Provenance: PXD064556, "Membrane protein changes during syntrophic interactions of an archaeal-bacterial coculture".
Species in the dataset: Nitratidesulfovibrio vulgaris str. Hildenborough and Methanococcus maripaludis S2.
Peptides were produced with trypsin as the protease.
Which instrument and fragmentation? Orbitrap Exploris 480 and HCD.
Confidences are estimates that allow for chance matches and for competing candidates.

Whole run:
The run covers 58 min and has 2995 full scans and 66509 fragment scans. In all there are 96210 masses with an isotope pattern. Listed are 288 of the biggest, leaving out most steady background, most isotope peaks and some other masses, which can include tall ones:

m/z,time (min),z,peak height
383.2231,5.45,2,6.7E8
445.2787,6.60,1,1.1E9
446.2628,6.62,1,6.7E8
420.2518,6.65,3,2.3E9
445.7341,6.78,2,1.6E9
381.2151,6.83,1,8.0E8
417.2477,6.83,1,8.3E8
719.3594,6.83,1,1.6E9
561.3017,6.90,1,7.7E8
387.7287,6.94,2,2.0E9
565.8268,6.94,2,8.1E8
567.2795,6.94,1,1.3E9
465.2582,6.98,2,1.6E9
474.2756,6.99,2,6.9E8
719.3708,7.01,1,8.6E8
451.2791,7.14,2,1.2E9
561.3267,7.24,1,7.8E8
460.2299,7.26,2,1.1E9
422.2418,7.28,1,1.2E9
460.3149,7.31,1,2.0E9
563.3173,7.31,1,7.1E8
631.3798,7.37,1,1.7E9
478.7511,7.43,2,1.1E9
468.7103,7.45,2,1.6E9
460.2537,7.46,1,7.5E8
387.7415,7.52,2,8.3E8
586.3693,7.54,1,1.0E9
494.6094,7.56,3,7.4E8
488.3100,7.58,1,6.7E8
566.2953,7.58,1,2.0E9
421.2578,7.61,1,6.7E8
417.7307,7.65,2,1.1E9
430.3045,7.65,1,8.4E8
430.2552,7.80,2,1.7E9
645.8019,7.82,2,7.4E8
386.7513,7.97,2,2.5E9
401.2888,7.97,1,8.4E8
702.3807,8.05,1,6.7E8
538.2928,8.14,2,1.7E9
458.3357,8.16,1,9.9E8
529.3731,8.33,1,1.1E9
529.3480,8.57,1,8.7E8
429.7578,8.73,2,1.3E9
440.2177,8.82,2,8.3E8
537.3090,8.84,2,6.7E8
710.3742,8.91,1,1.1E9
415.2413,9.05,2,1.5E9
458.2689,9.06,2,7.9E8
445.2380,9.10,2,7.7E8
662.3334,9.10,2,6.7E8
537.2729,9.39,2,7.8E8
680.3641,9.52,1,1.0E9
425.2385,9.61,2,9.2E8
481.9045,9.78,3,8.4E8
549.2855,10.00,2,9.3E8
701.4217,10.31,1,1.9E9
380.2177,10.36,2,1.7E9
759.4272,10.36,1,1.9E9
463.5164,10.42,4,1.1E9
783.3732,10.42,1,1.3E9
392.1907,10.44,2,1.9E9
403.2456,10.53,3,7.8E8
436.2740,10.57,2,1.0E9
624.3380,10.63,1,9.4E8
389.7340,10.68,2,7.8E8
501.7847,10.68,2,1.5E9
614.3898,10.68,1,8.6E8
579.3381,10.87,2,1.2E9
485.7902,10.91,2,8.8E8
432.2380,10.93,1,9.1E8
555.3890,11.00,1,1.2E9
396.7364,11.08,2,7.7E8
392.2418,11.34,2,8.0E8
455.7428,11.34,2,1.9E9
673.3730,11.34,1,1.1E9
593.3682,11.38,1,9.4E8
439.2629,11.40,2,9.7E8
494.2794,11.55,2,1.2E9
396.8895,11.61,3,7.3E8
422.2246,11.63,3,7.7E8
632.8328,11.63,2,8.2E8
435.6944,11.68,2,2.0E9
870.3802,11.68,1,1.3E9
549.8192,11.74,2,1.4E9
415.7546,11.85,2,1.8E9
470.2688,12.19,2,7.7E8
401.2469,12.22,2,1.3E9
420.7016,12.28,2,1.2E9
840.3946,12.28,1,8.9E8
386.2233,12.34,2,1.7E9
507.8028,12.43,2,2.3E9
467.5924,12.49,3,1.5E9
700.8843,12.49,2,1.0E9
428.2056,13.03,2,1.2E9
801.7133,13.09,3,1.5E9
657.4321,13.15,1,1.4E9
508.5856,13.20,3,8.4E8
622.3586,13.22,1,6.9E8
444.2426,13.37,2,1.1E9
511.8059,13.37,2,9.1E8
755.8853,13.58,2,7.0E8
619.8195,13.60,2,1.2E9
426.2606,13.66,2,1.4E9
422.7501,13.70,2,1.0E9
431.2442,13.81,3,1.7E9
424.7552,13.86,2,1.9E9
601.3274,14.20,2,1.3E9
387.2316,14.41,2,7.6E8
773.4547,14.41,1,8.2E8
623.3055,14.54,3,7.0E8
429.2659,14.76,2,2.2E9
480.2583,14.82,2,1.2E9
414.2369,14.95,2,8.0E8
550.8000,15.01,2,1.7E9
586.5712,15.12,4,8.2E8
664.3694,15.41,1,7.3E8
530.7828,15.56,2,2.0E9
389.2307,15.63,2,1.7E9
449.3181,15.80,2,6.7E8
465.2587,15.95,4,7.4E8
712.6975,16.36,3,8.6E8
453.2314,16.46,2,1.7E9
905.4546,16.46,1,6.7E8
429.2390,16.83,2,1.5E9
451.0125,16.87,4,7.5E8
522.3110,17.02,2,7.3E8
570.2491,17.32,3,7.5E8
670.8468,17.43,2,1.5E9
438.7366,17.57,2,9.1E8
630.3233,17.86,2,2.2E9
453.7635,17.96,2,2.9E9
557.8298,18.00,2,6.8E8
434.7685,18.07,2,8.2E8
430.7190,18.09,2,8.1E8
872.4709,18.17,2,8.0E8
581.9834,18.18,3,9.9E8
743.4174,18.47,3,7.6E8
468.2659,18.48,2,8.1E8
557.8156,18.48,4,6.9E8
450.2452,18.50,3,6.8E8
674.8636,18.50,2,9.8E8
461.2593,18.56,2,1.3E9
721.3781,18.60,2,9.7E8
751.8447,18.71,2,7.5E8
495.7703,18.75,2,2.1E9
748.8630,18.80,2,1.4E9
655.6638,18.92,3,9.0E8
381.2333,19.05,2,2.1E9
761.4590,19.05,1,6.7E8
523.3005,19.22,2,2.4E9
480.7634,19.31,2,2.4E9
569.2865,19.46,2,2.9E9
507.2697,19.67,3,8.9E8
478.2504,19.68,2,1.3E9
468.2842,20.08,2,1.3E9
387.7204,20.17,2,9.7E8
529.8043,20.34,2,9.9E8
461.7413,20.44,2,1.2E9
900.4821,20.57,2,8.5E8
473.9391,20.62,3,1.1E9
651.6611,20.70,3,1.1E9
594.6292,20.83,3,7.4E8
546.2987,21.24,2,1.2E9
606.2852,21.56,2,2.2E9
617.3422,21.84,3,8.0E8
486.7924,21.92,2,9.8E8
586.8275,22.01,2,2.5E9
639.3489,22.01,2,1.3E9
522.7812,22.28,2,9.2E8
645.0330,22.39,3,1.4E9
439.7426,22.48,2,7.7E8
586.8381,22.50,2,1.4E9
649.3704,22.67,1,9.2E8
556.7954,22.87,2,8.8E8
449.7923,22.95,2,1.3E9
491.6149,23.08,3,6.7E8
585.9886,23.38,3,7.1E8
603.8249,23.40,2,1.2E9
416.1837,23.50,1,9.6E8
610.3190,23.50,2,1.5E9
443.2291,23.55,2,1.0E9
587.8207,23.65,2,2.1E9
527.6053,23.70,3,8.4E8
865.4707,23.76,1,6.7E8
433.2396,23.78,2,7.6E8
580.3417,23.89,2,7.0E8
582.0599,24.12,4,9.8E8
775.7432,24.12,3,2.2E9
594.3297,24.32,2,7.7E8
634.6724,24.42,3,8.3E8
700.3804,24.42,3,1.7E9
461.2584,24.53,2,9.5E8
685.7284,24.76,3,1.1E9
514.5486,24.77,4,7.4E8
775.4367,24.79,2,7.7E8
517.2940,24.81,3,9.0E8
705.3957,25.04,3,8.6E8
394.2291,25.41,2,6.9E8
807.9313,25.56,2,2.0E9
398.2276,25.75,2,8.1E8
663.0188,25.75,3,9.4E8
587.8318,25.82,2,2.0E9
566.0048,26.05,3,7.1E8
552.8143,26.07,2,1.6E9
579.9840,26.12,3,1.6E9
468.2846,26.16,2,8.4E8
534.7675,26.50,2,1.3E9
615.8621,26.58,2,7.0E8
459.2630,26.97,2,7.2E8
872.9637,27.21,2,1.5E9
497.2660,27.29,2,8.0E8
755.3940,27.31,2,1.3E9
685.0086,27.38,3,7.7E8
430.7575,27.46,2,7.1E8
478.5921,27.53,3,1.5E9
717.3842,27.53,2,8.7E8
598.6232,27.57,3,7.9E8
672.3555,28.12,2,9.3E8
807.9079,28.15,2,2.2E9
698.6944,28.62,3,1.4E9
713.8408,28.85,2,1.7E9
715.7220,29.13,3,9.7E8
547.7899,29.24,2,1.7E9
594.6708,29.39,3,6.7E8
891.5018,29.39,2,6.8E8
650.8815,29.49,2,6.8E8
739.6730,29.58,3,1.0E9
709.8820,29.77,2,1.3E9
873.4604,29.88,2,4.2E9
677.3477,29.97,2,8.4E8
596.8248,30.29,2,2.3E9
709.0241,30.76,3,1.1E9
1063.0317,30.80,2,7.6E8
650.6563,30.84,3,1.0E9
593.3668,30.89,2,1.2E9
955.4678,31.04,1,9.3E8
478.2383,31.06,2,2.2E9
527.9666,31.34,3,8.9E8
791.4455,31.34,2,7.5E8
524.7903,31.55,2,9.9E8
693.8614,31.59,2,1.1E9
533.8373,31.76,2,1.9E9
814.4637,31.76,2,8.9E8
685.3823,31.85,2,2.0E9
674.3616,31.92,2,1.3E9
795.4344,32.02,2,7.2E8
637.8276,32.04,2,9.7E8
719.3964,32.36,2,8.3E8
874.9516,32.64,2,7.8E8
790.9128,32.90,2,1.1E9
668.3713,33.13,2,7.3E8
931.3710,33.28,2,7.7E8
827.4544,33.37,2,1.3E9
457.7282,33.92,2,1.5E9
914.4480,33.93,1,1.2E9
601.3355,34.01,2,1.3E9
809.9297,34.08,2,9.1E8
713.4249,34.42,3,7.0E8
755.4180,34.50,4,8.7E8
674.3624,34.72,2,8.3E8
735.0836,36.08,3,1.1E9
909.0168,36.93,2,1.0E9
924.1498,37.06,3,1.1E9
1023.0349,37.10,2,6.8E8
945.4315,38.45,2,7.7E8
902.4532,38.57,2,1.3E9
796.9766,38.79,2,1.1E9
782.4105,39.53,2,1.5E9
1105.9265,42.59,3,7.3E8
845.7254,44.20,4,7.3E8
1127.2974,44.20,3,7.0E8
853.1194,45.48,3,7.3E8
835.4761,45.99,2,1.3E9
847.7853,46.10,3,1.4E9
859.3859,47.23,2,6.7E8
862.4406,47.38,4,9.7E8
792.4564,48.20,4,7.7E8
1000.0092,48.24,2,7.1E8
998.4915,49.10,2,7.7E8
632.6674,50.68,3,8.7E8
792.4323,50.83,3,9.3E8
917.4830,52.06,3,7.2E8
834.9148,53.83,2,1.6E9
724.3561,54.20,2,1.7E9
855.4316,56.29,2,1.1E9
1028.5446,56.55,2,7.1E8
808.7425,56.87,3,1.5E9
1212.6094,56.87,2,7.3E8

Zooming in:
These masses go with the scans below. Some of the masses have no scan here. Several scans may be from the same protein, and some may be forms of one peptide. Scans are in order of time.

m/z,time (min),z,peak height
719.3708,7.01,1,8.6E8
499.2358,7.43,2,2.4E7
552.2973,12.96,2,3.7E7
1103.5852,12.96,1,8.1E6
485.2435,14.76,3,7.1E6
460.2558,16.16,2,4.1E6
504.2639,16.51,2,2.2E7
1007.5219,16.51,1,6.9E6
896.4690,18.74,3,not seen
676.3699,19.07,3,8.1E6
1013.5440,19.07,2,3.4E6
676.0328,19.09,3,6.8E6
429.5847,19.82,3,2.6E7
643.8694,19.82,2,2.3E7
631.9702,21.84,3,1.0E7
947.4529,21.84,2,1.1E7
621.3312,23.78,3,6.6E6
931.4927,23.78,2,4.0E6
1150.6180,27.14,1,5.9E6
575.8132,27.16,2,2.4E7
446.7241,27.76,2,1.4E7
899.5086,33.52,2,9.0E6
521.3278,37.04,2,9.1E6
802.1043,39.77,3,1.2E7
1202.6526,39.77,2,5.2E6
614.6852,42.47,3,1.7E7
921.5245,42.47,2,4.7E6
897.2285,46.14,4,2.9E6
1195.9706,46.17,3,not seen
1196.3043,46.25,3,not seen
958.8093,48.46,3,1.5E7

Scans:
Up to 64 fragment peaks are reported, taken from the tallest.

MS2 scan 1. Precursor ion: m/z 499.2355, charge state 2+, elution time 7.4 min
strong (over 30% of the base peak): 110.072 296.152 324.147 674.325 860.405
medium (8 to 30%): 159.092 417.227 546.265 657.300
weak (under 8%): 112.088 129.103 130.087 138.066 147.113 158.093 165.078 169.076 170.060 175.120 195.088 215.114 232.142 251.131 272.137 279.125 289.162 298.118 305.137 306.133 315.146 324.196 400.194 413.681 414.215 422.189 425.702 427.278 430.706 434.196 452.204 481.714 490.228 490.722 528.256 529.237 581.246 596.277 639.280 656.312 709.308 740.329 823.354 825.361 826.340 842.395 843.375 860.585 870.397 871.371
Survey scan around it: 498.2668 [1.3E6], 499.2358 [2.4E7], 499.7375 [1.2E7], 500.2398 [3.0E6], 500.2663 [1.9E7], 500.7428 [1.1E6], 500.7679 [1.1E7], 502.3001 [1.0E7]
Fragment matches: 110.072 Imm-H, 112.088 Imm-R-NH3, 158.093 y1-NH3, 159.092 Imm-W, 175.120 y1, 215.114 y2-NH3, 232.142 y2, 272.137 y3-NH3, 289.162 y3, 296.152 a2, 306.133 b2-H2O, 315.146 internal-WQ, 324.147 b2, 400.194 y4-NH3, 417.227 y4, 422.189 y7-NH3++, 430.706 y7++, 434.196 b3-H2O, 452.204 b3, 490.228 prec-H2O++, 490.722 prec-NH3++, 528.256 y5-H2O, 529.237 y5-NH3, 546.265 y5, 581.246 b4, 656.312 y6-H2O, 657.300 y6-NH3, 674.325 y6, 709.308 b5, 823.354 b7, 842.395 y7-H2O, 843.375 y7-NH3, 860.405 y7
Candidate: HWQEQGGR
Conf.: 99%
Protein: 1-(5-phosphoribosyl)-5-[(5-phosphoribosylamino)methylideneamino] imidazole-4-carboxamide isomerase (hisA, P62353, Nitratidesulfovibrio vulgaris)

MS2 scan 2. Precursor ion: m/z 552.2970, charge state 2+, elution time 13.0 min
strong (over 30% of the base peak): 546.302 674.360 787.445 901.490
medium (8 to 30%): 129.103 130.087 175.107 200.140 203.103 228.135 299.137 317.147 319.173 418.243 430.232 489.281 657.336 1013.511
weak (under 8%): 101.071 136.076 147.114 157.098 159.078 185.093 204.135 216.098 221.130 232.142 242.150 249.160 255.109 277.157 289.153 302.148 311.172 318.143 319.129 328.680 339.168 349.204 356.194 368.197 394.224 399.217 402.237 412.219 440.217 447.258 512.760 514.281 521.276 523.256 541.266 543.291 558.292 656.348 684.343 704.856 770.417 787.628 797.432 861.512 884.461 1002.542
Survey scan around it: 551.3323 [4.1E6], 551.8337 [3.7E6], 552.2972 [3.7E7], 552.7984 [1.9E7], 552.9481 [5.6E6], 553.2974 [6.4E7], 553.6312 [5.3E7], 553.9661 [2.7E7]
Fragment matches: 101.071 Imm-Q, 175.107 a2, 185.093 b2-H2O, 200.140 internal-NL-CO, 203.103 b2, 216.098 internal-TN, 228.135 internal-NL, 232.142 y2, 242.150 internal-LQ, 289.153 a3, 299.137 b3-H2O, 302.148 y3-NH3, 317.147 b3, 319.173 y3, 328.680 y7-H2O++, 356.194 internal-NLQ, 394.224 y8++, 402.237 a4, 412.219 b4-H2O, 418.243 y4, 430.232 b4, 489.281 y5, 541.266 b5-NH3, 543.291 prec-H2O++, 546.302 y6, 558.292 b5, 656.348 y7-H2O, 657.336 y7-NH3, 674.360 y7, 770.417 y8-NH3, 787.445 y8, 884.461 y9-NH3, 901.490 y9, 1002.542 y10
Candidate: TTNLQGAVSGR
Conf.: 99%
Protein: 1-(5-phosphoribosyl)-5-[(5-phosphoribosylamino)methylideneamino] imidazole-4-carboxamide isomerase (hisA, P62353, Nitratidesulfovibrio vulgaris)

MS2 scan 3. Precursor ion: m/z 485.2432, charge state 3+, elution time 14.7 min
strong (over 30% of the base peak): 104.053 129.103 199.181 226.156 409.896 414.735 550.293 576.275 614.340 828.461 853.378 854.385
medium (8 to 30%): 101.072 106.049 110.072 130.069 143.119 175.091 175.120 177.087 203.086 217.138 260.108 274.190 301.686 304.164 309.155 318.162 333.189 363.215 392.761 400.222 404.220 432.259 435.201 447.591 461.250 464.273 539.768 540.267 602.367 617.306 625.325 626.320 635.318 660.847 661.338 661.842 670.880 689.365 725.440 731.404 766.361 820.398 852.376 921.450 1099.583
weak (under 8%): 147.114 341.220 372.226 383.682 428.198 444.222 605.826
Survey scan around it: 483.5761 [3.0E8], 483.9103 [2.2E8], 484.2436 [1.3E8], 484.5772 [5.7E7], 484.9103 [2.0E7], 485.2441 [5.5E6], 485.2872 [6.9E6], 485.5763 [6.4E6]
Fragment matches: nothing assigned
Candidate: not identified

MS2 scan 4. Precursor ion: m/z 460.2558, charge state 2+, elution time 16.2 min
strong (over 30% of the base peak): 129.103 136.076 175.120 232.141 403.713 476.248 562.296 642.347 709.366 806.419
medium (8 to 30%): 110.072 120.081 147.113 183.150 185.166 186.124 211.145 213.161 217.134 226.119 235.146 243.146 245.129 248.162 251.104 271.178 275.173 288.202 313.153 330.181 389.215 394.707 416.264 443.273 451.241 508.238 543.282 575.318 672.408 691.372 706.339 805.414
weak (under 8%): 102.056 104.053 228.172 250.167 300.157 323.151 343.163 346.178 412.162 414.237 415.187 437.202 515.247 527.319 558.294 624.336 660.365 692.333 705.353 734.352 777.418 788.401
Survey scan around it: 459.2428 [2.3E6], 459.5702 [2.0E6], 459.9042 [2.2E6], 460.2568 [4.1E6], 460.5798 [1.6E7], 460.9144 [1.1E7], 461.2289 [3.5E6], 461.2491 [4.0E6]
Fragment matches: 120.081 Imm-F, 175.120 y1, 183.150 a2, 211.145 b2, 346.178 y6-H2O++, 394.707 y7-H2O++, 403.713 y7++, 562.296 y5, 692.333 y6-NH3, 709.366 y6, 788.401 y7-H2O, 806.419 y7
Candidate: IPFTSAQR
Conf.: 65%
Protein: Substrate-binding protein, putative (DVU_0738, Q72E41, Nitratidesulfovibrio vulgaris), if the peptide is right
Likely interfering peptide: VKDAIDYVSNKQ/3 at m/z 460.58, with 228.172 b2, 275.173 y2, 389.215 y3, 414.237 b4, 476.248 y4, 527.319 b5, 575.318 y5, 642.347 b6, 805.414 b7

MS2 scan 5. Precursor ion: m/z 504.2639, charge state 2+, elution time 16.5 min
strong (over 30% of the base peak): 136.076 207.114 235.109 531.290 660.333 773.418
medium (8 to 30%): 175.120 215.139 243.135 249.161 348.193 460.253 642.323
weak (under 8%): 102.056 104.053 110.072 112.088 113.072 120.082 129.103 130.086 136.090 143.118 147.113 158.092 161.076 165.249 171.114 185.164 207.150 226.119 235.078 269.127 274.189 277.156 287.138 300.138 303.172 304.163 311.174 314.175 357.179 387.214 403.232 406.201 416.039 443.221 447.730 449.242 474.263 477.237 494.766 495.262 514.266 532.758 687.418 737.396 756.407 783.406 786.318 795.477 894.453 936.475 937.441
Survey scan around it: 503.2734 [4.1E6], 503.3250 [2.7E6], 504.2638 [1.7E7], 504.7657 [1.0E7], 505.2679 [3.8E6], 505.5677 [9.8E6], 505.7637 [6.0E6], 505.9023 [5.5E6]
Fragment matches: 102.056 Imm-E, 112.088 Imm-R-NH3, 136.076 Imm-Y, 158.092 y1-NH3, 175.120 y1, 207.114 a2, 215.139 internal-LE-CO, 235.109 b2, 243.135 internal-LE, 249.161 internal-YL-CO, 277.156 internal-YL, 287.138 y2-NH3, 304.163 y2, 314.175 internal-LEA, 348.193 b3, 357.179 internal-EAGV, 387.214 y7++, 403.232 y3, 406.201 internal-YLE, 449.242 a4, 460.253 y4, 477.237 b4, 495.262 prec-H2O++, 514.266 y5-NH3, 531.290 y5, 642.323 y6-H2O, 660.333 y6, 773.418 y7, 936.475 y8
Candidate: AYLEAGVER
Conf.: 99%
Protein: 1-(5-phosphoribosyl)-5-[(5-phosphoribosylamino)methylideneamino] imidazole-4-carboxamide isomerase (hisA, P62353, Nitratidesulfovibrio vulgaris)

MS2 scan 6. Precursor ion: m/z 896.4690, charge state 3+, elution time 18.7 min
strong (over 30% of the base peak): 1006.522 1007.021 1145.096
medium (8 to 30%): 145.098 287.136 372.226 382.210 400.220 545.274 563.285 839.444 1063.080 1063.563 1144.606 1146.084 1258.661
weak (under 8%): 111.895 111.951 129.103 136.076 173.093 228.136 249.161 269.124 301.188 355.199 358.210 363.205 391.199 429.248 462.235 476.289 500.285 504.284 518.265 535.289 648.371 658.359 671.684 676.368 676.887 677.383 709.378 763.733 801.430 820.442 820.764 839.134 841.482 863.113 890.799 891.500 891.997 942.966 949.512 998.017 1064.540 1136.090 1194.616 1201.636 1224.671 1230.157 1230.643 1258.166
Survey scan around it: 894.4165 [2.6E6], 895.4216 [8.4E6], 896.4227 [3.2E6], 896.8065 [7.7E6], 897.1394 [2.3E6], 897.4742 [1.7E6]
Fragment matches: nothing assigned
Candidate: unknown

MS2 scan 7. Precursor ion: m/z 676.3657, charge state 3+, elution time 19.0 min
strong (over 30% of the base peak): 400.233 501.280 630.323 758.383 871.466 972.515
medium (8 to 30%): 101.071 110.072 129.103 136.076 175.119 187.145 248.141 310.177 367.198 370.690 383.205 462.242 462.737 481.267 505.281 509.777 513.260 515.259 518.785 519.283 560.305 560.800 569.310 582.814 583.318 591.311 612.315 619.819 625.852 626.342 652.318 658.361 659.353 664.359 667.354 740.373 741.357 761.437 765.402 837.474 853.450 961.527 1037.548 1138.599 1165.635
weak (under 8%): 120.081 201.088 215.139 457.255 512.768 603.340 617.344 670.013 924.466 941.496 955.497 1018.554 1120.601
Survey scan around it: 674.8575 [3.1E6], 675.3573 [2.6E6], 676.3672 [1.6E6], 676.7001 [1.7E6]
Fragment matches: 101.071 a1, 110.072 Imm-H, 120.081 Imm-F, 175.119 y1, 187.145 internal-LT-CO, 201.088 internal-EA, 215.139 internal-LT, 248.141 a2, 370.690 y6-H2O++, 383.205 y3-NH3, 400.233 y3, 462.242 b8-H2O++, 462.737 b8-NH3++, 501.280 y4, 518.785 b9-H2O++, 519.283 b9-H2O++ isotope, 569.310 b10-H2O++, 612.315 y5-H2O, 625.852 b11-H2O++, 626.342 b11-NH3++, 630.323 y5, 740.373 y6-H2O, 741.357 y6-NH3, 758.383 y6, 853.450 y7-H2O, 871.466 y7, 924.466 b8-NH3, 941.496 b8, 955.497 y8-NH3, 972.515 y8, 1037.548 b9-NH3, 1138.599 b10-NH3
Candidate: QFTHKVEALTLQETPQR as its M+1 isotope
Conf.: 98%
Protein: Transcriptional regulator, putative (DVU_2547, Q728Q6, Nitratidesulfovibrio vulgaris)

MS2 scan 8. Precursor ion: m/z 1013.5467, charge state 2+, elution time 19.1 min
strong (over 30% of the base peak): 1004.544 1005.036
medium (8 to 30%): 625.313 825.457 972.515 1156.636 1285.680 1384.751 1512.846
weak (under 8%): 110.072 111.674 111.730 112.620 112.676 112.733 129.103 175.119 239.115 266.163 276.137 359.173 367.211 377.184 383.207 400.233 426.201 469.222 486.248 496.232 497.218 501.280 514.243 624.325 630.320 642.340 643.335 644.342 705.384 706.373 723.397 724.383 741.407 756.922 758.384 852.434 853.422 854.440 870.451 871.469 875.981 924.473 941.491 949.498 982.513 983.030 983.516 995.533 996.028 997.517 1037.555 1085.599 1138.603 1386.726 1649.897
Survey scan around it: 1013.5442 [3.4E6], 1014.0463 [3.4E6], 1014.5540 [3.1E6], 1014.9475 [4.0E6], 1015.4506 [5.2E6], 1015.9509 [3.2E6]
Fragment matches: 110.072 Imm-H, 175.119 y1, 239.115 internal-TH, 266.163 internal-HK, 276.137 b2, 359.173 b3-H2O, 367.211 internal-THK, 377.184 b3, 383.207 y3-NH3, 400.233 y3, 486.248 a4, 496.232 b4-H2O, 497.218 b4-NH3, 501.280 y4, 514.243 b4, 624.325 b5-H2O, 625.313 b5-NH3, 630.320 y5, 642.340 b5, 723.397 b6-H2O, 724.383 b6-NH3, 741.407 b6, 756.922 y13++, 758.384 y6, 825.457 y14++, 852.434 b7-H2O, 853.422 b7-NH3, 854.440 y7-NH3, 870.451 b7, 871.469 y7, 875.981 y15++, 941.491 b8, 972.515 y8, 1004.544 prec-H2O++, 1005.036 prec-NH3++, 1037.555 b9-NH3, 1085.599 y9, 1138.603 b10-NH3, 1156.636 y10, 1285.680 y11, 1384.751 y12, 1512.846 y13, 1649.897 y14
Candidate: QFTHKVEALTLQETPQR
Conf.: 99%
Protein: Transcriptional regulator, putative (DVU_2547, Q728Q6, Nitratidesulfovibrio vulgaris)

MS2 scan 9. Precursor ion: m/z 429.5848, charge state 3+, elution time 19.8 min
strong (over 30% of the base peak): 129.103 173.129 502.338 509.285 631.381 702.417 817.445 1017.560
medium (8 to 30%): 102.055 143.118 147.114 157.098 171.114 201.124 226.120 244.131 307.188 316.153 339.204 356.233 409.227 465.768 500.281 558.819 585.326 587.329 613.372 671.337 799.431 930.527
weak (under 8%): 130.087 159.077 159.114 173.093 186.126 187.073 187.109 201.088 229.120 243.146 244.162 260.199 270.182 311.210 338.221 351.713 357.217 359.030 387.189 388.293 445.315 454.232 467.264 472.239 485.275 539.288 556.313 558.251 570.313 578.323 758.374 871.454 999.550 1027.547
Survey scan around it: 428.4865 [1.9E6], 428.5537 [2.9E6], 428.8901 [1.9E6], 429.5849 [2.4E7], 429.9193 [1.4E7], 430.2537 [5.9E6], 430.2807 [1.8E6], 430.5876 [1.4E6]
Fragment matches: 102.055 Imm-E, 129.103 y1-H2O, 130.087 y1-NH3, 143.118 a2, 147.114 y1, 157.098 internal-GV, 159.077 internal-DA-CO, 159.114 internal-VS-CO, 171.114 b2, 173.093 internal-AE-CO, 173.129 internal-SL-CO, 186.126 internal-GK, 187.073 internal-DA, 187.109 internal-VS, 201.088 internal-AE, 201.124 internal-SL, 226.120 internal-GVS-H2O, 229.120 internal-LD, 243.146 internal-GGK, 244.131 internal-GVS, 260.199 y2, 270.182 b3, 307.188 y6-H2O++, 316.153 internal-SLD, 339.204 b4-H2O, 351.713 y7++, 356.233 internal-GGKL, 357.217 b4, 387.189 internal-SLDA, 388.293 y3, 409.227 y8++, 445.315 y4, 465.768 y9++, 500.281 y10-H2O++, 502.338 y5, 509.285 y10++, 558.819 y11++, 578.323 y12-H2O++, 585.326 b6, 587.329 y12++, 613.372 y6-H2O, 631.381 y6, 702.417 y7, 799.431 y8-H2O, 817.445 y8, 930.527 y9, 999.550 y10-H2O, 1017.560 y10, 1027.547 b11
Candidate: IGVSLDAEGGKLK
Conf.: 99%
Protein: 1-(5-phosphoribosyl)-5-[(5-phosphoribosylamino)methylideneamino] imidazole-4-carboxamide isomerase (hisA, P62353, Nitratidesulfovibrio vulgaris)

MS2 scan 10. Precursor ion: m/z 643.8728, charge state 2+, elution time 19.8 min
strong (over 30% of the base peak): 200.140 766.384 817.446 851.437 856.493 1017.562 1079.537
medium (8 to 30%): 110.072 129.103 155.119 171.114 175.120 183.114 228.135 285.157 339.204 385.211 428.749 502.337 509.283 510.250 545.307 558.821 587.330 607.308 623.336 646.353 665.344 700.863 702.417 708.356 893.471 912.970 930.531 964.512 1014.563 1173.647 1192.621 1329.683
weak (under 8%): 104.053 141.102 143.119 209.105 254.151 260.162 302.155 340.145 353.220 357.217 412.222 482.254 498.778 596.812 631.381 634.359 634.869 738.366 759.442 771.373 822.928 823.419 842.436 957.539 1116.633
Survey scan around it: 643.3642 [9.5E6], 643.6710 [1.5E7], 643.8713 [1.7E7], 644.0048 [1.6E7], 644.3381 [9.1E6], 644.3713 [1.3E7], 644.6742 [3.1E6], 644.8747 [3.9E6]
Same neutral mass as scan 9, at another charge and at about the same time. The peaks in common include scan 9's y6, y7, y8, y9, y10, y10++, y11++ and y12++.
Fragment matches: 129.103 y1-H2O, 143.119 a2, 171.114 b2, 339.204 b4-H2O, 357.217 b4, 502.337 y5, 509.283 y10++, 558.821 y11++, 587.330 y12++, 631.381 y6, 634.869 prec-H2O++, 702.417 y7, 817.446 y8, 842.436 b9, 930.531 y9, 1017.562 y10, 1116.633 y11, 1173.647 y12
Candidate: IGVSLDAEGGKLK
Conf.: 99%
Protein: 1-(5-phosphoribosyl)-5-[(5-phosphoribosylamino)methylideneamino] imidazole-4-carboxamide isomerase (hisA, P62353, Nitratidesulfovibrio vulgaris)
Likely interfering peptide: NIGIMAHIDAGKTTTTER/3 at m/z 643.67, with 175.120 y1, 228.135 b2, 285.157 b3, 607.308 y5, 708.356 y6, 893.471 y8, 964.512 y9, 1079.537 y10, 1192.621 y11, 1329.683 y12

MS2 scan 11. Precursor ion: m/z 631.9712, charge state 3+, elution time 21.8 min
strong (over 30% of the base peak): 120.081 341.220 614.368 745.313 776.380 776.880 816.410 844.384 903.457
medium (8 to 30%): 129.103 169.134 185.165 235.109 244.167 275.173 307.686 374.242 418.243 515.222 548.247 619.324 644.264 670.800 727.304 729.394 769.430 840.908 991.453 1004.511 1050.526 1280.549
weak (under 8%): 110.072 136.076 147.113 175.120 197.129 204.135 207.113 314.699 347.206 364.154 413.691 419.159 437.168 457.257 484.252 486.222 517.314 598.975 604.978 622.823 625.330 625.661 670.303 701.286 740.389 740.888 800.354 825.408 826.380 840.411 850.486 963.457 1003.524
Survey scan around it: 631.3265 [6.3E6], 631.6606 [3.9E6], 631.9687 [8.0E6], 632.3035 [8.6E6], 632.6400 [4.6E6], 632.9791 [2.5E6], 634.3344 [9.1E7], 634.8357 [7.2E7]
Fragment matches: 120.081 Imm-F, 169.134 internal-PV-CO, 175.120 y1, 197.129 internal-PV, 207.113 internal-FS-CO, 235.109 internal-FS, 307.686 y6++, 347.206 y3, 364.154 b7-H2O++, 413.691 b8-H2O++, 418.243 y4, 437.168 internal-FSSD, 515.222 b5, 517.314 y5, 614.368 y6, 644.264 b6, 727.304 b7-H2O, 729.394 y7, 745.313 b7, 826.380 b8-H2O, 844.384 b8, 903.457 y9, 963.457 a9, 991.453 b9, 1050.526 y10, 1280.549 b12
Candidate: GRADDETVFSSDPVATAR
Conf.: 99%
Protein: 1-(5-phosphoribosyl)-5-[(5-phosphoribosylamino)methylideneamino] imidazole-4-carboxamide isomerase (hisA, P62353, Nitratidesulfovibrio vulgaris)

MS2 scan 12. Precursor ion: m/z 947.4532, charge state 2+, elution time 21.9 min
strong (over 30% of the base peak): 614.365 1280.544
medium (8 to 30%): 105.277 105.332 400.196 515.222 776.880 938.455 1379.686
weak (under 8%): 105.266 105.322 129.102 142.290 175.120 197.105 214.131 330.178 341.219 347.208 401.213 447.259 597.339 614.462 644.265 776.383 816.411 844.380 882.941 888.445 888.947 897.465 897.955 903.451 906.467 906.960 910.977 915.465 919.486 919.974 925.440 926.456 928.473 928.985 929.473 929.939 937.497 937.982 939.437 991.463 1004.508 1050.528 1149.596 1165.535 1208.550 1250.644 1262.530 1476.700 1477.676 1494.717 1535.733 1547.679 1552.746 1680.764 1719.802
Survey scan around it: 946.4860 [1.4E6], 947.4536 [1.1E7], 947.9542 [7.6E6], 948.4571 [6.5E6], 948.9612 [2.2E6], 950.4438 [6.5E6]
Same neutral mass as scan 11, in a different charge state and at about the same time. Shared peaks include that scan's b8, b9, b12, y1, y3, y6, y9 and y10.
Fragment matches: 175.120 y1, 197.105 b2-NH3, 214.131 b2, 330.178 y3-NH3, 347.208 y3, 400.196 b4, 401.213 y4-NH3, 515.222 b5, 597.339 y6-NH3, 614.365 y6, 644.265 b6, 844.380 b8, 903.451 y9, 938.455 prec-H2O++, 991.463 b9, 1050.528 y10, 1149.596 y11, 1250.644 y12, 1262.530 b12-H2O, 1280.544 b12, 1379.686 y13, 1476.700 y14-H2O, 1477.676 y14-NH3, 1494.717 y14, 1680.764 y16, 1719.802 b17
Candidate: GRADDETVFSSDPVATAR
Conf.: 99%
Protein: 1-(5-phosphoribosyl)-5-[(5-phosphoribosylamino)methylideneamino] imidazole-4-carboxamide isomerase (hisA, P62353, Nitratidesulfovibrio vulgaris)

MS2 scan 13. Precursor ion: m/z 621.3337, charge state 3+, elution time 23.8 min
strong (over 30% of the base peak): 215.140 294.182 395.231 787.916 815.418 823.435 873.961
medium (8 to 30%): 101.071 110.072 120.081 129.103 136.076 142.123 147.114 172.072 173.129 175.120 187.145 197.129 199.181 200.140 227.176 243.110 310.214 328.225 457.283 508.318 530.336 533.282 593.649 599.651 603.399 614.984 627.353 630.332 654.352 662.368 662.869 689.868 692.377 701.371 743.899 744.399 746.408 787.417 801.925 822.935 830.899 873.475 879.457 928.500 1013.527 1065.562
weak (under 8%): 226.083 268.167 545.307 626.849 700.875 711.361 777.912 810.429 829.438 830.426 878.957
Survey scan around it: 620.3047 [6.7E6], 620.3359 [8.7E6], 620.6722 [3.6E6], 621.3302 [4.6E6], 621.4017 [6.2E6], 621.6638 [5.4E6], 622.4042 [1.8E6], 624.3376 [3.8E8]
Fragment matches: 101.071 Imm-Q, 110.072 Imm-H, 172.072 b2, 175.120 y1, 226.083 b3-NH3, 243.110 b3, 533.282 y11++, 630.332 y7, 654.352 y13++, 689.868 y14++, 701.371 y8, 746.408 y15++, 801.925 y16-NH3++, 810.429 y16++, 815.418 y9, 928.500 y10, 1065.562 y11
Candidate: NGAQLAIEHINAGGGINGR
Conf.: 90%
Protein: Substrate-binding protein, putative (DVU_0738, Q72E41, Nitratidesulfovibrio vulgaris)

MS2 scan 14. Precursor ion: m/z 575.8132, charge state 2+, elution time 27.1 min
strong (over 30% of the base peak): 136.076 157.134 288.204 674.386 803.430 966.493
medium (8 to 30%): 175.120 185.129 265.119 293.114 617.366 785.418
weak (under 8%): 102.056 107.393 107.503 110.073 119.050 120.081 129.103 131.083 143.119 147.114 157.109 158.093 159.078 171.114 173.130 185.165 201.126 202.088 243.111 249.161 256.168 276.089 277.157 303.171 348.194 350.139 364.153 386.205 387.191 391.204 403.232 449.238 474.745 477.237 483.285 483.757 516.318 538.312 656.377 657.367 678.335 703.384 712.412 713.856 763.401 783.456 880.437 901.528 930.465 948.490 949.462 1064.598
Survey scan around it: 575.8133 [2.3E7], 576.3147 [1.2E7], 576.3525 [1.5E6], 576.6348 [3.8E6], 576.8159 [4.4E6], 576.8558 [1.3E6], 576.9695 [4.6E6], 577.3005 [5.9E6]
Fragment matches: 102.056 Imm-E, 131.083 internal-GT-CO, 136.076 Imm-Y, 157.109 y1-H2O, 157.134 a2, 158.093 y1-NH3, 159.078 internal-GT, 175.120 y1, 185.129 b2, 249.161 internal-IY-CO, 265.119 internal-YE-CO, 277.157 internal-IY, 288.204 y2, 293.114 internal-YE, 348.194 b3, 350.139 internal-YEG, 386.205 y3-NH3, 387.191 internal-GTLD, 403.232 y3, 474.745 y8-H2O++, 477.237 b4, 516.318 y4, 617.366 y5, 656.377 y6-H2O, 674.386 y6, 785.418 y7-H2O, 803.430 y7, 948.490 y8-H2O, 949.462 y8-NH3, 966.493 y8
Candidate: AIYEGTLDLR
Conf.: 99%
Protein: 1-(5-phosphoribosyl)-5-[(5-phosphoribosylamino)methylideneamino] imidazole-4-carboxamide isomerase (hisA, P62353, Nitratidesulfovibrio vulgaris)

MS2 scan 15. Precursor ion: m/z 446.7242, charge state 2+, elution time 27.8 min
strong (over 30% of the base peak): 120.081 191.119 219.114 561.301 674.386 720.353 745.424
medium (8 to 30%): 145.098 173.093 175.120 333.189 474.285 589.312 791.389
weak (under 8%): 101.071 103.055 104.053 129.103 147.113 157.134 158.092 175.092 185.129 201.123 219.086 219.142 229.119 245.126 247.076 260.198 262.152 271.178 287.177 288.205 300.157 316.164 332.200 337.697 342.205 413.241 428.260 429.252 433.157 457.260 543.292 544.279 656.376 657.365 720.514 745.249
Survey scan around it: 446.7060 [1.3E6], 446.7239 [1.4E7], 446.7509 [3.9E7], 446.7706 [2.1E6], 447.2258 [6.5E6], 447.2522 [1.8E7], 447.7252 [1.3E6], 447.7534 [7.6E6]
Fragment matches: 104.053 Imm-M, 145.098 a2, 158.092 y1-NH3, 173.093 b2, 175.120 y1, 271.178 y2-NH3, 288.205 y2, 433.157 internal-MDW, 457.260 y3-NH3, 474.285 y3, 589.312 y4, 720.353 y5, 791.389 y6
Candidate: TAMDWIR
Conf.: 99%
Protein: 1-(5-phosphoribosyl)-5-[(5-phosphoribosylamino)methylideneamino] imidazole-4-carboxamide isomerase (hisA, P62353, Nitratidesulfovibrio vulgaris)
Likely interfering peptide: FALDLASR/2 at m/z 446.75, with 219.114 b2, 262.152 y2, 332.200 b3, 333.189 y3, 561.301 y5, 674.386 y6, 745.424 y7

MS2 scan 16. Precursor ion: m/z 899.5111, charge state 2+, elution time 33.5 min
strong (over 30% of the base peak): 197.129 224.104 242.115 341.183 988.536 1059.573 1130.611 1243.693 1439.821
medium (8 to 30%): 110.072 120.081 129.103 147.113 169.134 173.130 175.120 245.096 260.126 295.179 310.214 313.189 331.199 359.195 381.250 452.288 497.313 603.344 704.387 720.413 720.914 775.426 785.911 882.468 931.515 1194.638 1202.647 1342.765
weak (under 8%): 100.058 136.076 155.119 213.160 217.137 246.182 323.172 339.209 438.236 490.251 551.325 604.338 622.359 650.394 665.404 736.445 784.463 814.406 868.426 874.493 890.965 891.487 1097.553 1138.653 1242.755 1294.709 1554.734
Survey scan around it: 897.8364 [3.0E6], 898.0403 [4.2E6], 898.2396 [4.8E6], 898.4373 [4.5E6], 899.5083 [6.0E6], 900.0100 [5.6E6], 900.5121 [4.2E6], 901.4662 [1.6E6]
Fragment matches: 129.103 y1-H2O, 147.113 y1, 169.134 internal-VP-CO, 197.129 internal-VP, 213.160 internal-VI, 242.115 b3-H2O, 246.182 y2, 260.126 b3, 310.214 internal-PVI, 313.189 internal-IAAG, 331.199 a4, 341.183 b4-H2O, 359.195 b4, 381.250 internal-PVIA, 438.236 b5-H2O, 452.288 internal-PVIAA, 490.251 y4, 603.344 y5, 650.394 b7-H2O, 704.387 y6, 720.413 y15++, 720.914 y15++ isotope, 775.426 y7, 874.493 y8, 931.515 y9, 988.536 y10, 1059.573 y11, 1130.611 y12, 1243.693 y13, 1342.765 y14, 1439.821 y15
Candidate: ASTVPVIAAGGVATLEDVK
Conf.: 99%
Protein: 1-(5-phosphoribosyl)-5-[(5-phosphoribosylamino)methylideneamino] imidazole-4-carboxamide isomerase (hisA, P62353, Nitratidesulfovibrio vulgaris)

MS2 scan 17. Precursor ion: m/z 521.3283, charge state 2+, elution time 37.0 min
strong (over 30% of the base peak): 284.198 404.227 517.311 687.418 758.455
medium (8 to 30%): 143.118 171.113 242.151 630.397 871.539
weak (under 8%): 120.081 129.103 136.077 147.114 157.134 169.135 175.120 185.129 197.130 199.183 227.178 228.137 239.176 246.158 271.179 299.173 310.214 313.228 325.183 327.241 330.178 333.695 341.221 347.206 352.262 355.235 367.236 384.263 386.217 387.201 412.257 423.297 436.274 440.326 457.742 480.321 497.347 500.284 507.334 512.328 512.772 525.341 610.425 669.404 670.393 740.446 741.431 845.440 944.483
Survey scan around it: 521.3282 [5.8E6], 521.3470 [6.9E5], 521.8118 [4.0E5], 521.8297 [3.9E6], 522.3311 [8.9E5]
Fragment matches: 143.118 a2, 157.134 internal-LA-CO, 171.113 b2, 175.120 y1, 185.129 internal-LA, 199.183 internal-LL-CO, 227.178 internal-LL, 242.151 internal-LAG, 246.158 y2, 284.198 b3, 327.241 a4, 330.178 y3-NH3, 341.221 internal-GLLG, 347.206 y3, 355.235 b4, 384.263 a5, 386.217 y4-H2O, 387.201 y4-NH3, 404.227 y4, 412.257 b5, 436.274 y9++, 497.347 a6, 500.284 y5-NH3, 507.334 b6-H2O, 517.311 y5, 525.341 b6, 630.397 y6, 669.404 y7-H2O, 670.393 y7-NH3, 687.418 y7, 740.446 y8-H2O, 741.431 y8-NH3, 758.455 y8, 871.539 y9
Candidate: GLLAGLLGTAR
Conf.: 99%
Protein: Transcriptional regulator, putative (DVU_2547, Q728Q6, Nitratidesulfovibrio vulgaris)

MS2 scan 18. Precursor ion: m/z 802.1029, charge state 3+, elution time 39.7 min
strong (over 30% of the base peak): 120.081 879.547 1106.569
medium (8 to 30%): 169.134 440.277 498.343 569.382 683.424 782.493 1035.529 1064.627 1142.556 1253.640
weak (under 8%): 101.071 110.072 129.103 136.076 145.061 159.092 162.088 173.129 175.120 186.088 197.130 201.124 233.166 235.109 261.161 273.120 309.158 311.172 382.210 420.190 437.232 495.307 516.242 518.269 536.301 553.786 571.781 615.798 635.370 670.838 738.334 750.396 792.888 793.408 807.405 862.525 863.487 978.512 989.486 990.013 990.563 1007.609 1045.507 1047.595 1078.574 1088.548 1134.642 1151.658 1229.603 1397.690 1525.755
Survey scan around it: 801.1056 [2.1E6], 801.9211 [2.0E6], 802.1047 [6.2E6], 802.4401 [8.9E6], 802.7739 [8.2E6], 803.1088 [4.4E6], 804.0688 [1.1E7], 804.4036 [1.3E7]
Fragment matches: 101.071 Imm-Q, 110.072 Imm-H, 120.081 Imm-F, 145.061 internal-SG, 159.092 Imm-W, 169.134 internal-PV-CO, 175.120 y1, 186.088 internal-GQ, 197.130 internal-PV, 235.109 internal-FS, 273.120 internal-SGQ, 311.172 internal-PVN, 382.210 internal-GQPV, 420.190 internal-FSGQ, 437.232 b3, 440.277 y8++, 498.343 y4, 518.269 b9++, 536.301 b4, 553.786 b10++, 569.382 y5, 635.370 b5, 670.838 b12++, 683.424 y6, 750.396 b6, 782.493 y7, 862.525 y8-NH3, 863.487 b7, 879.547 y8, 978.512 b8, 1007.609 y9, 1035.529 b9, 1047.595 y10-NH3, 1064.627 y10, 1078.574 a10, 1106.569 b10, 1134.642 y11-NH3, 1151.658 y11, 1253.640 b11, 1397.690 b13, 1525.755 b14
Candidate: WLHVVDLDGAFSGQPVNAPLIR
Conf.: 99%
Protein: 1-(5-phosphoribosyl)-5-[(5-phosphoribosylamino)methylideneamino] imidazole-4-carboxamide isomerase (hisA, P62353, Nitratidesulfovibrio vulgaris)

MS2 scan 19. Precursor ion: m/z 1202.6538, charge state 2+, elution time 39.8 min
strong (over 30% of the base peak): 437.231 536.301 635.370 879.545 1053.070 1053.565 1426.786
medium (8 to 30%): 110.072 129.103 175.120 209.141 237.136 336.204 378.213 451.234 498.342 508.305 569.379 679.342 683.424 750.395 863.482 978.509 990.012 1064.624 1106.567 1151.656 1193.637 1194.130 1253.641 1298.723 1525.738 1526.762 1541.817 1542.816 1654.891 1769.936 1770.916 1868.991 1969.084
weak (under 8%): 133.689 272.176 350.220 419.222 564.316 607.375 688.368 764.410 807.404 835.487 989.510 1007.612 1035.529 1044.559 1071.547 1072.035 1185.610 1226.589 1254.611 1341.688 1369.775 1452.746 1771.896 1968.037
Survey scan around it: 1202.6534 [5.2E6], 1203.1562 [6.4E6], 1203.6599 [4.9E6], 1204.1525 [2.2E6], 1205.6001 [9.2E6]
Same neutral mass as scan 18, at another charge and at about the same time. Recurring here: scan 18's y1, y4, y5, y6, y8, y9, y10 and y11.
Fragment matches: 110.072 Imm-H, 175.120 y1, 209.141 internal-HV-CO, 237.136 internal-HV, 272.176 a2, 336.204 internal-HVV, 350.220 internal-LHV, 419.222 b3-H2O, 437.231 b3, 451.234 internal-HVVD, 498.342 y4, 508.305 a4, 536.301 b4, 569.379 y5, 607.375 a5, 635.370 b5, 683.424 y6, 750.395 b6, 835.487 a7, 863.482 b7, 879.545 y8, 978.509 b8, 1007.612 y9, 1035.529 b9, 1044.559 y20-NH3++, 1053.070 y20++, 1053.565 y20++ isotope, 1064.624 y10, 1106.567 b10, 1151.656 y11, 1193.637 prec-H2O++, 1194.130 prec-NH3++, 1253.641 b11, 1298.723 y12, 1369.775 y13, 1426.786 y14, 1525.738 b14, 1541.817 y15, 1542.816 y15 isotope, 1654.891 y16, 1769.936 y17, 1868.991 y18
Candidate: WLHVVDLDGAFSGQPVNAPLIR
Conf.: 99%
Protein: 1-(5-phosphoribosyl)-5-[(5-phosphoribosylamino)methylideneamino] imidazole-4-carboxamide isomerase (hisA, P62353, Nitratidesulfovibrio vulgaris)

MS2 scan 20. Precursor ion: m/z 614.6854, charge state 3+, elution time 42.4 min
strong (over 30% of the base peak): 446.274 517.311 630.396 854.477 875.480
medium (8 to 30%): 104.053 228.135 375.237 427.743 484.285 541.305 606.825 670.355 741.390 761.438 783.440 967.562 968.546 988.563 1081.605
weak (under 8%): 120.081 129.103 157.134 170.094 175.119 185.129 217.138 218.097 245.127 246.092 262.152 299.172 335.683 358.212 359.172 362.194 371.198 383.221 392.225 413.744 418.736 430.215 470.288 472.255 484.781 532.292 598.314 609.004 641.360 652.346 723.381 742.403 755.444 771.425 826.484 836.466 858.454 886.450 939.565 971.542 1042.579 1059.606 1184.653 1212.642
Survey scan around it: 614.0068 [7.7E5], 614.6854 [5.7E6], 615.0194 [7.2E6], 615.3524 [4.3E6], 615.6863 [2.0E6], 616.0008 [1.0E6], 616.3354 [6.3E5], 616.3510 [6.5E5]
Fragment matches: 104.053 Imm-M, 157.134 internal-LA-CO, 175.119 y1, 185.129 internal-LA, 218.097 internal-NM-CO, 228.135 internal-LN, 245.127 y2-NH3, 246.092 internal-NM, 262.152 y2, 299.172 internal-ALN, 335.683 b6++, 358.212 y3-NH3, 359.172 internal-SRD, 375.237 y3, 383.221 b7-H2O++, 392.225 b7++, 418.736 b8-H2O++, 427.743 b8++, 430.215 internal-ALNM, 446.274 y4, 472.255 b4, 484.285 b9++, 517.311 y5, 541.305 b10++, 598.314 b11-NH3++, 606.825 b11++, 609.004 prec-NH3+++, 630.396 y6, 652.346 b6-H2O, 670.355 b6, 755.444 a7, 761.438 y7, 783.440 b7, 826.484 a8, 836.466 b8-H2O, 854.477 b8, 858.454 y8-NH3, 875.480 y8, 939.565 a9, 967.562 b9, 971.542 y9-NH3, 988.563 y9, 1042.579 y10-NH3, 1059.606 y10, 1081.605 b10, 1184.653 a11, 1212.642 b11
Candidate: ISRDPTLALNMLAALSR
Conf.: 99%
Protein: Transcriptional regulator, putative (DVU_2547, Q728Q6, Nitratidesulfovibrio vulgaris)

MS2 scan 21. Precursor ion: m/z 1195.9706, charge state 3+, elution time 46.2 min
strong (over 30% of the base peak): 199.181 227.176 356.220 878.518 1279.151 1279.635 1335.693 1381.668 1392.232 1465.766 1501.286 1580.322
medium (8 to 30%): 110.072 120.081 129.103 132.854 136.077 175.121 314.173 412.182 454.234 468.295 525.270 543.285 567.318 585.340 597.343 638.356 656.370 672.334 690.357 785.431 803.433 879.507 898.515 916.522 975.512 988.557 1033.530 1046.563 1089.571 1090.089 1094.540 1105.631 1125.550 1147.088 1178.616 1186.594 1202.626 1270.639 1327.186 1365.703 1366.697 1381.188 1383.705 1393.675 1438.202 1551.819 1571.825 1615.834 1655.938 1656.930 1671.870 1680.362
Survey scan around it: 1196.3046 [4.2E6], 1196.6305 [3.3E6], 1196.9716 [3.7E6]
Fragment matches: 110.072 Imm-H, 120.081 Imm-F, 129.103 y1-H2O, 136.077 Imm-Y, 199.181 a2, 227.176 b2, 314.173 internal-LEA, 356.220 b3, 468.295 y4, 567.318 b6-H2O, 597.343 y5, 638.356 b7-H2O, 656.370 b7, 785.431 b8-H2O, 803.433 b8, 878.518 y8, 898.515 b9-H2O, 916.522 b9, 975.512 y18++, 1089.571 y20++, 1105.631 y10, 1147.088 y21++, 1270.639 y23-NH3++, 1279.151 y23++, 1327.186 y24-NH3++, 1335.693 y24++, 1383.705 y25-NH3++, 1392.232 y25++, 1465.766 y26++, 1501.286 y27++, 1551.819 y28++, 1571.825 y29-NH3++, 1580.322 y29++, 1615.834 y30++, 1671.870 y31-NH3++, 1680.362 y31++
Candidate: LLEAGTAFIIYTDIDRDGMQTGVNLPALEHLAK
Conf.: 99%
Protein: 1-(5-phosphoribosyl)-5-[(5-phosphoribosylamino)methylideneamino] imidazole-4-carboxamide isomerase (hisA, P62353, Nitratidesulfovibrio vulgaris)

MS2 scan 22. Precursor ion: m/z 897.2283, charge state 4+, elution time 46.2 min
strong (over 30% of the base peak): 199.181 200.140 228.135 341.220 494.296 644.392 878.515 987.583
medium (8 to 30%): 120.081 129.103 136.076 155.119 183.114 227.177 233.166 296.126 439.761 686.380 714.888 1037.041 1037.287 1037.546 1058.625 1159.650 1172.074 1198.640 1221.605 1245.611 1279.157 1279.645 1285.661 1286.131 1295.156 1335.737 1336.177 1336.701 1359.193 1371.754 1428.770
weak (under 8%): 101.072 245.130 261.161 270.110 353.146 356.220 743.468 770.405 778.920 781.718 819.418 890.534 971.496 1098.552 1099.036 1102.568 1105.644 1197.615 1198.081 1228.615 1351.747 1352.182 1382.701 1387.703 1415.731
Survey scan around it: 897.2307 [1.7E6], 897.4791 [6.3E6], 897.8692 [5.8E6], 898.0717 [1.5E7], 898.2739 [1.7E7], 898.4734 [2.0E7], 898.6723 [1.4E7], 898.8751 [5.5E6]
The same neutral mass as scan 21, in a different charge state and at about the same time. Recurring here: scan 21's b2, b3, y8, y10 and y23++.
Fragment matches: 101.072 Imm-Q, 120.081 Imm-F, 129.103 y1-H2O, 136.076 Imm-Y, 199.181 a2, 200.140 y2-H2O, 227.177 b2, 261.161 y7+++, 356.220 b3, 439.761 y8++, 878.515 y8, 1105.644 y10, 1197.615 y22++, 1279.157 y23++
Candidate: LLEAGTAFIIYTDIDRDGMQTGVNLPALEHLAK
Conf.: 60%
Protein: 1-(5-phosphoribosyl)-5-[(5-phosphoribosylamino)methylideneamino] imidazole-4-carboxamide isomerase (hisA, P62353, Nitratidesulfovibrio vulgaris), if the peptide is right
Likely interfering peptide: NLIFGANYLQSHILHFYHLSAQDFVQGPDTAPFVPRFPK/5 at m/z 897.87, with 228.135 b2, 341.220 b3, 644.392 y5, 890.534 y7, 987.583 y8, 1058.625 y9, 1371.754 y12, 1428.770 y13

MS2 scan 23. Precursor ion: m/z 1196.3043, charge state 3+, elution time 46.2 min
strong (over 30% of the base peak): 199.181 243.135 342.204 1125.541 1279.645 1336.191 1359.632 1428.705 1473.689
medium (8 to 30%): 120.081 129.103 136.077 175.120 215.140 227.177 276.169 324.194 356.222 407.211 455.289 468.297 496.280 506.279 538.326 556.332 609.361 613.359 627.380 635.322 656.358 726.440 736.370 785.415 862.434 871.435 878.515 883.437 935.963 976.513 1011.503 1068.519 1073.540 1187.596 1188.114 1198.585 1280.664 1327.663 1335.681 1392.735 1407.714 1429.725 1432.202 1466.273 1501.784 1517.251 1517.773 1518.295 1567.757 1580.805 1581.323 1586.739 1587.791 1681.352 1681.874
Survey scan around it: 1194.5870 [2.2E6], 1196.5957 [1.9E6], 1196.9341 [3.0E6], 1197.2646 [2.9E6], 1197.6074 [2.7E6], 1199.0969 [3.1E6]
Fragment matches: 120.081 Imm-F, 129.103 y1-H2O, 136.077 Imm-Y, 199.181 a2, 227.177 b2, 356.222 b3, 468.297 y4, 656.358 b7, 785.415 b8-H2O, 878.515 y8, 1279.645 y23++, 1327.663 y24-NH3++, 1336.191 y24++, 1392.735 y25++, 1466.273 y26++, 1501.784 y27++, 1580.805 y29++
Candidate: LLEAGTAFIIYTDIDRDGMQTGVN[+0.9840]LPALEHLAK
Conf.: 40%
Runners-up: LLEAGTAFIIYTDIDRDGMQ[+0.9840]TGVNLPALEHLAK 35%
Positional isomers that this scan does not fully resolve.
Protein: 1-(5-phosphoribosyl)-5-[(5-phosphoribosylamino)methylideneamino] imidazole-4-carboxamide isomerase (hisA, P62353, Nitratidesulfovibrio vulgaris), if the peptide is right

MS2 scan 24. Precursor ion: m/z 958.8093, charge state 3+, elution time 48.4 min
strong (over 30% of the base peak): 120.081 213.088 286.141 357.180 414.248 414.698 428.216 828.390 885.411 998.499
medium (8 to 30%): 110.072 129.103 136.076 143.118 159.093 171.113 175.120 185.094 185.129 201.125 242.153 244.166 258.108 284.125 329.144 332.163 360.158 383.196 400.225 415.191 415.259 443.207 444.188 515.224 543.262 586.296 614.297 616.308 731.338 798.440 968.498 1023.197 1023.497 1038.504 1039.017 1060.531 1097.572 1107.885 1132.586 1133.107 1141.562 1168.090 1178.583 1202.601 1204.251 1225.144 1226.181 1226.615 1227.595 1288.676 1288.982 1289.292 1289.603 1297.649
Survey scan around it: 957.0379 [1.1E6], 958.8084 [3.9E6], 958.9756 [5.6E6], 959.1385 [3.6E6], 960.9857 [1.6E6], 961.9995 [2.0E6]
Fragment matches: nothing assigned
Candidate: unknown

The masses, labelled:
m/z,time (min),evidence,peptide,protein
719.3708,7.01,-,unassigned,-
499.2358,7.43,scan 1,HWQEQGGR,hisA
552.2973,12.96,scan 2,TTNLQGAVSGR,hisA
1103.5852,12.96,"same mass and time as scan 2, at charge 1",TTNLQGAVSGR,hisA
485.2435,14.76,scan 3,unassigned,-
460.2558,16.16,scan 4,IPFTSAQR (uncertain),"Substrate-binding protein, putative (Q72E41), if the peptide is right"
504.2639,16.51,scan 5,AYLEAGVER,hisA
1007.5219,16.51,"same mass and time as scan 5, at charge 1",AYLEAGVER,hisA
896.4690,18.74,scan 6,unassigned,-
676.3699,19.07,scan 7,QFTHKVEALTLQETPQR as its M+1 isotope,"Transcriptional regulator, putative (Q728Q6)"
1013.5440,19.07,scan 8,QFTHKVEALTLQETPQR,"Transcriptional regulator, putative (Q728Q6)"
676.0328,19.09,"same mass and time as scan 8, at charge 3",QFTHKVEALTLQETPQR,"Transcriptional regulator, putative (Q728Q6)"
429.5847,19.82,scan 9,IGVSLDAEGGKLK,hisA
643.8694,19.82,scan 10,IGVSLDAEGGKLK,hisA
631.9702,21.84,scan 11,GRADDETVFSSDPVATAR,hisA
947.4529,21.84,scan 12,GRADDETVFSSDPVATAR,hisA
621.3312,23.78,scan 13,NGAQLAIEHINAGGGINGR,"Substrate-binding protein, putative (Q72E41)"
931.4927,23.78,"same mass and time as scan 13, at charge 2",NGAQLAIEHINAGGGINGR,"Substrate-binding protein, putative (Q72E41)"
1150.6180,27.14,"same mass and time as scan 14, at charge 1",AIYEGTLDLR,hisA
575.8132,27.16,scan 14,AIYEGTLDLR,hisA
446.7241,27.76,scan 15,TAMDWIR,hisA
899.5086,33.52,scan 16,ASTVPVIAAGGVATLEDVK,hisA
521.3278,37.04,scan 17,GLLAGLLGTAR,"Transcriptional regulator, putative (Q728Q6)"
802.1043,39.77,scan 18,WLHVVDLDGAFSGQPVNAPLIR,hisA
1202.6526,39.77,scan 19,WLHVVDLDGAFSGQPVNAPLIR,hisA
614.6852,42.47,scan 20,ISRDPTLALNMLAALSR,"Transcriptional regulator, putative (Q728Q6)"
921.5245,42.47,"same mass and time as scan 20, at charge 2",ISRDPTLALNMLAALSR,"Transcriptional regulator, putative (Q728Q6)"
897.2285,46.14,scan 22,LLEAGTAFIIYTDIDRDGMQTGVNLPALEHLAK (uncertain),"hisA, if the peptide is right"
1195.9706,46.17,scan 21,LLEAGTAFIIYTDIDRDGMQTGVNLPALEHLAK,hisA
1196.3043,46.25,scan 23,LLEAGTAFIIYTDIDRDGMQTGVN[+0.9840]LPALEHLAK (only a guess),"hisA, if the peptide is right"
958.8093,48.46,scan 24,unassigned,-

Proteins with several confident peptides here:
- Scans 1, 2, 5, 9, 10, 11, 12, 14, 15, 16, 18, 19 and 21: 10 peptides of 1-(5-phosphoribosyl)-5-[(5-phosphoribosylamino)methylideneamino] imidazole-4-carboxamide isomerase (hisA, P62353, Nitratidesulfovibrio vulgaris). These scans cover residues 20-67, 91-99, 124-136, 155-206 and 214-241 of its 249 residues. Scans 22 and 23 may belong here too.
- Scans 7, 8, 17 and 20: 3 peptides of Transcriptional regulator, putative (DVU_2547, Q728Q6, Nitratidesulfovibrio vulgaris). These scans cover residues 116-132, 136-152 and 177-187 of its 228 residues.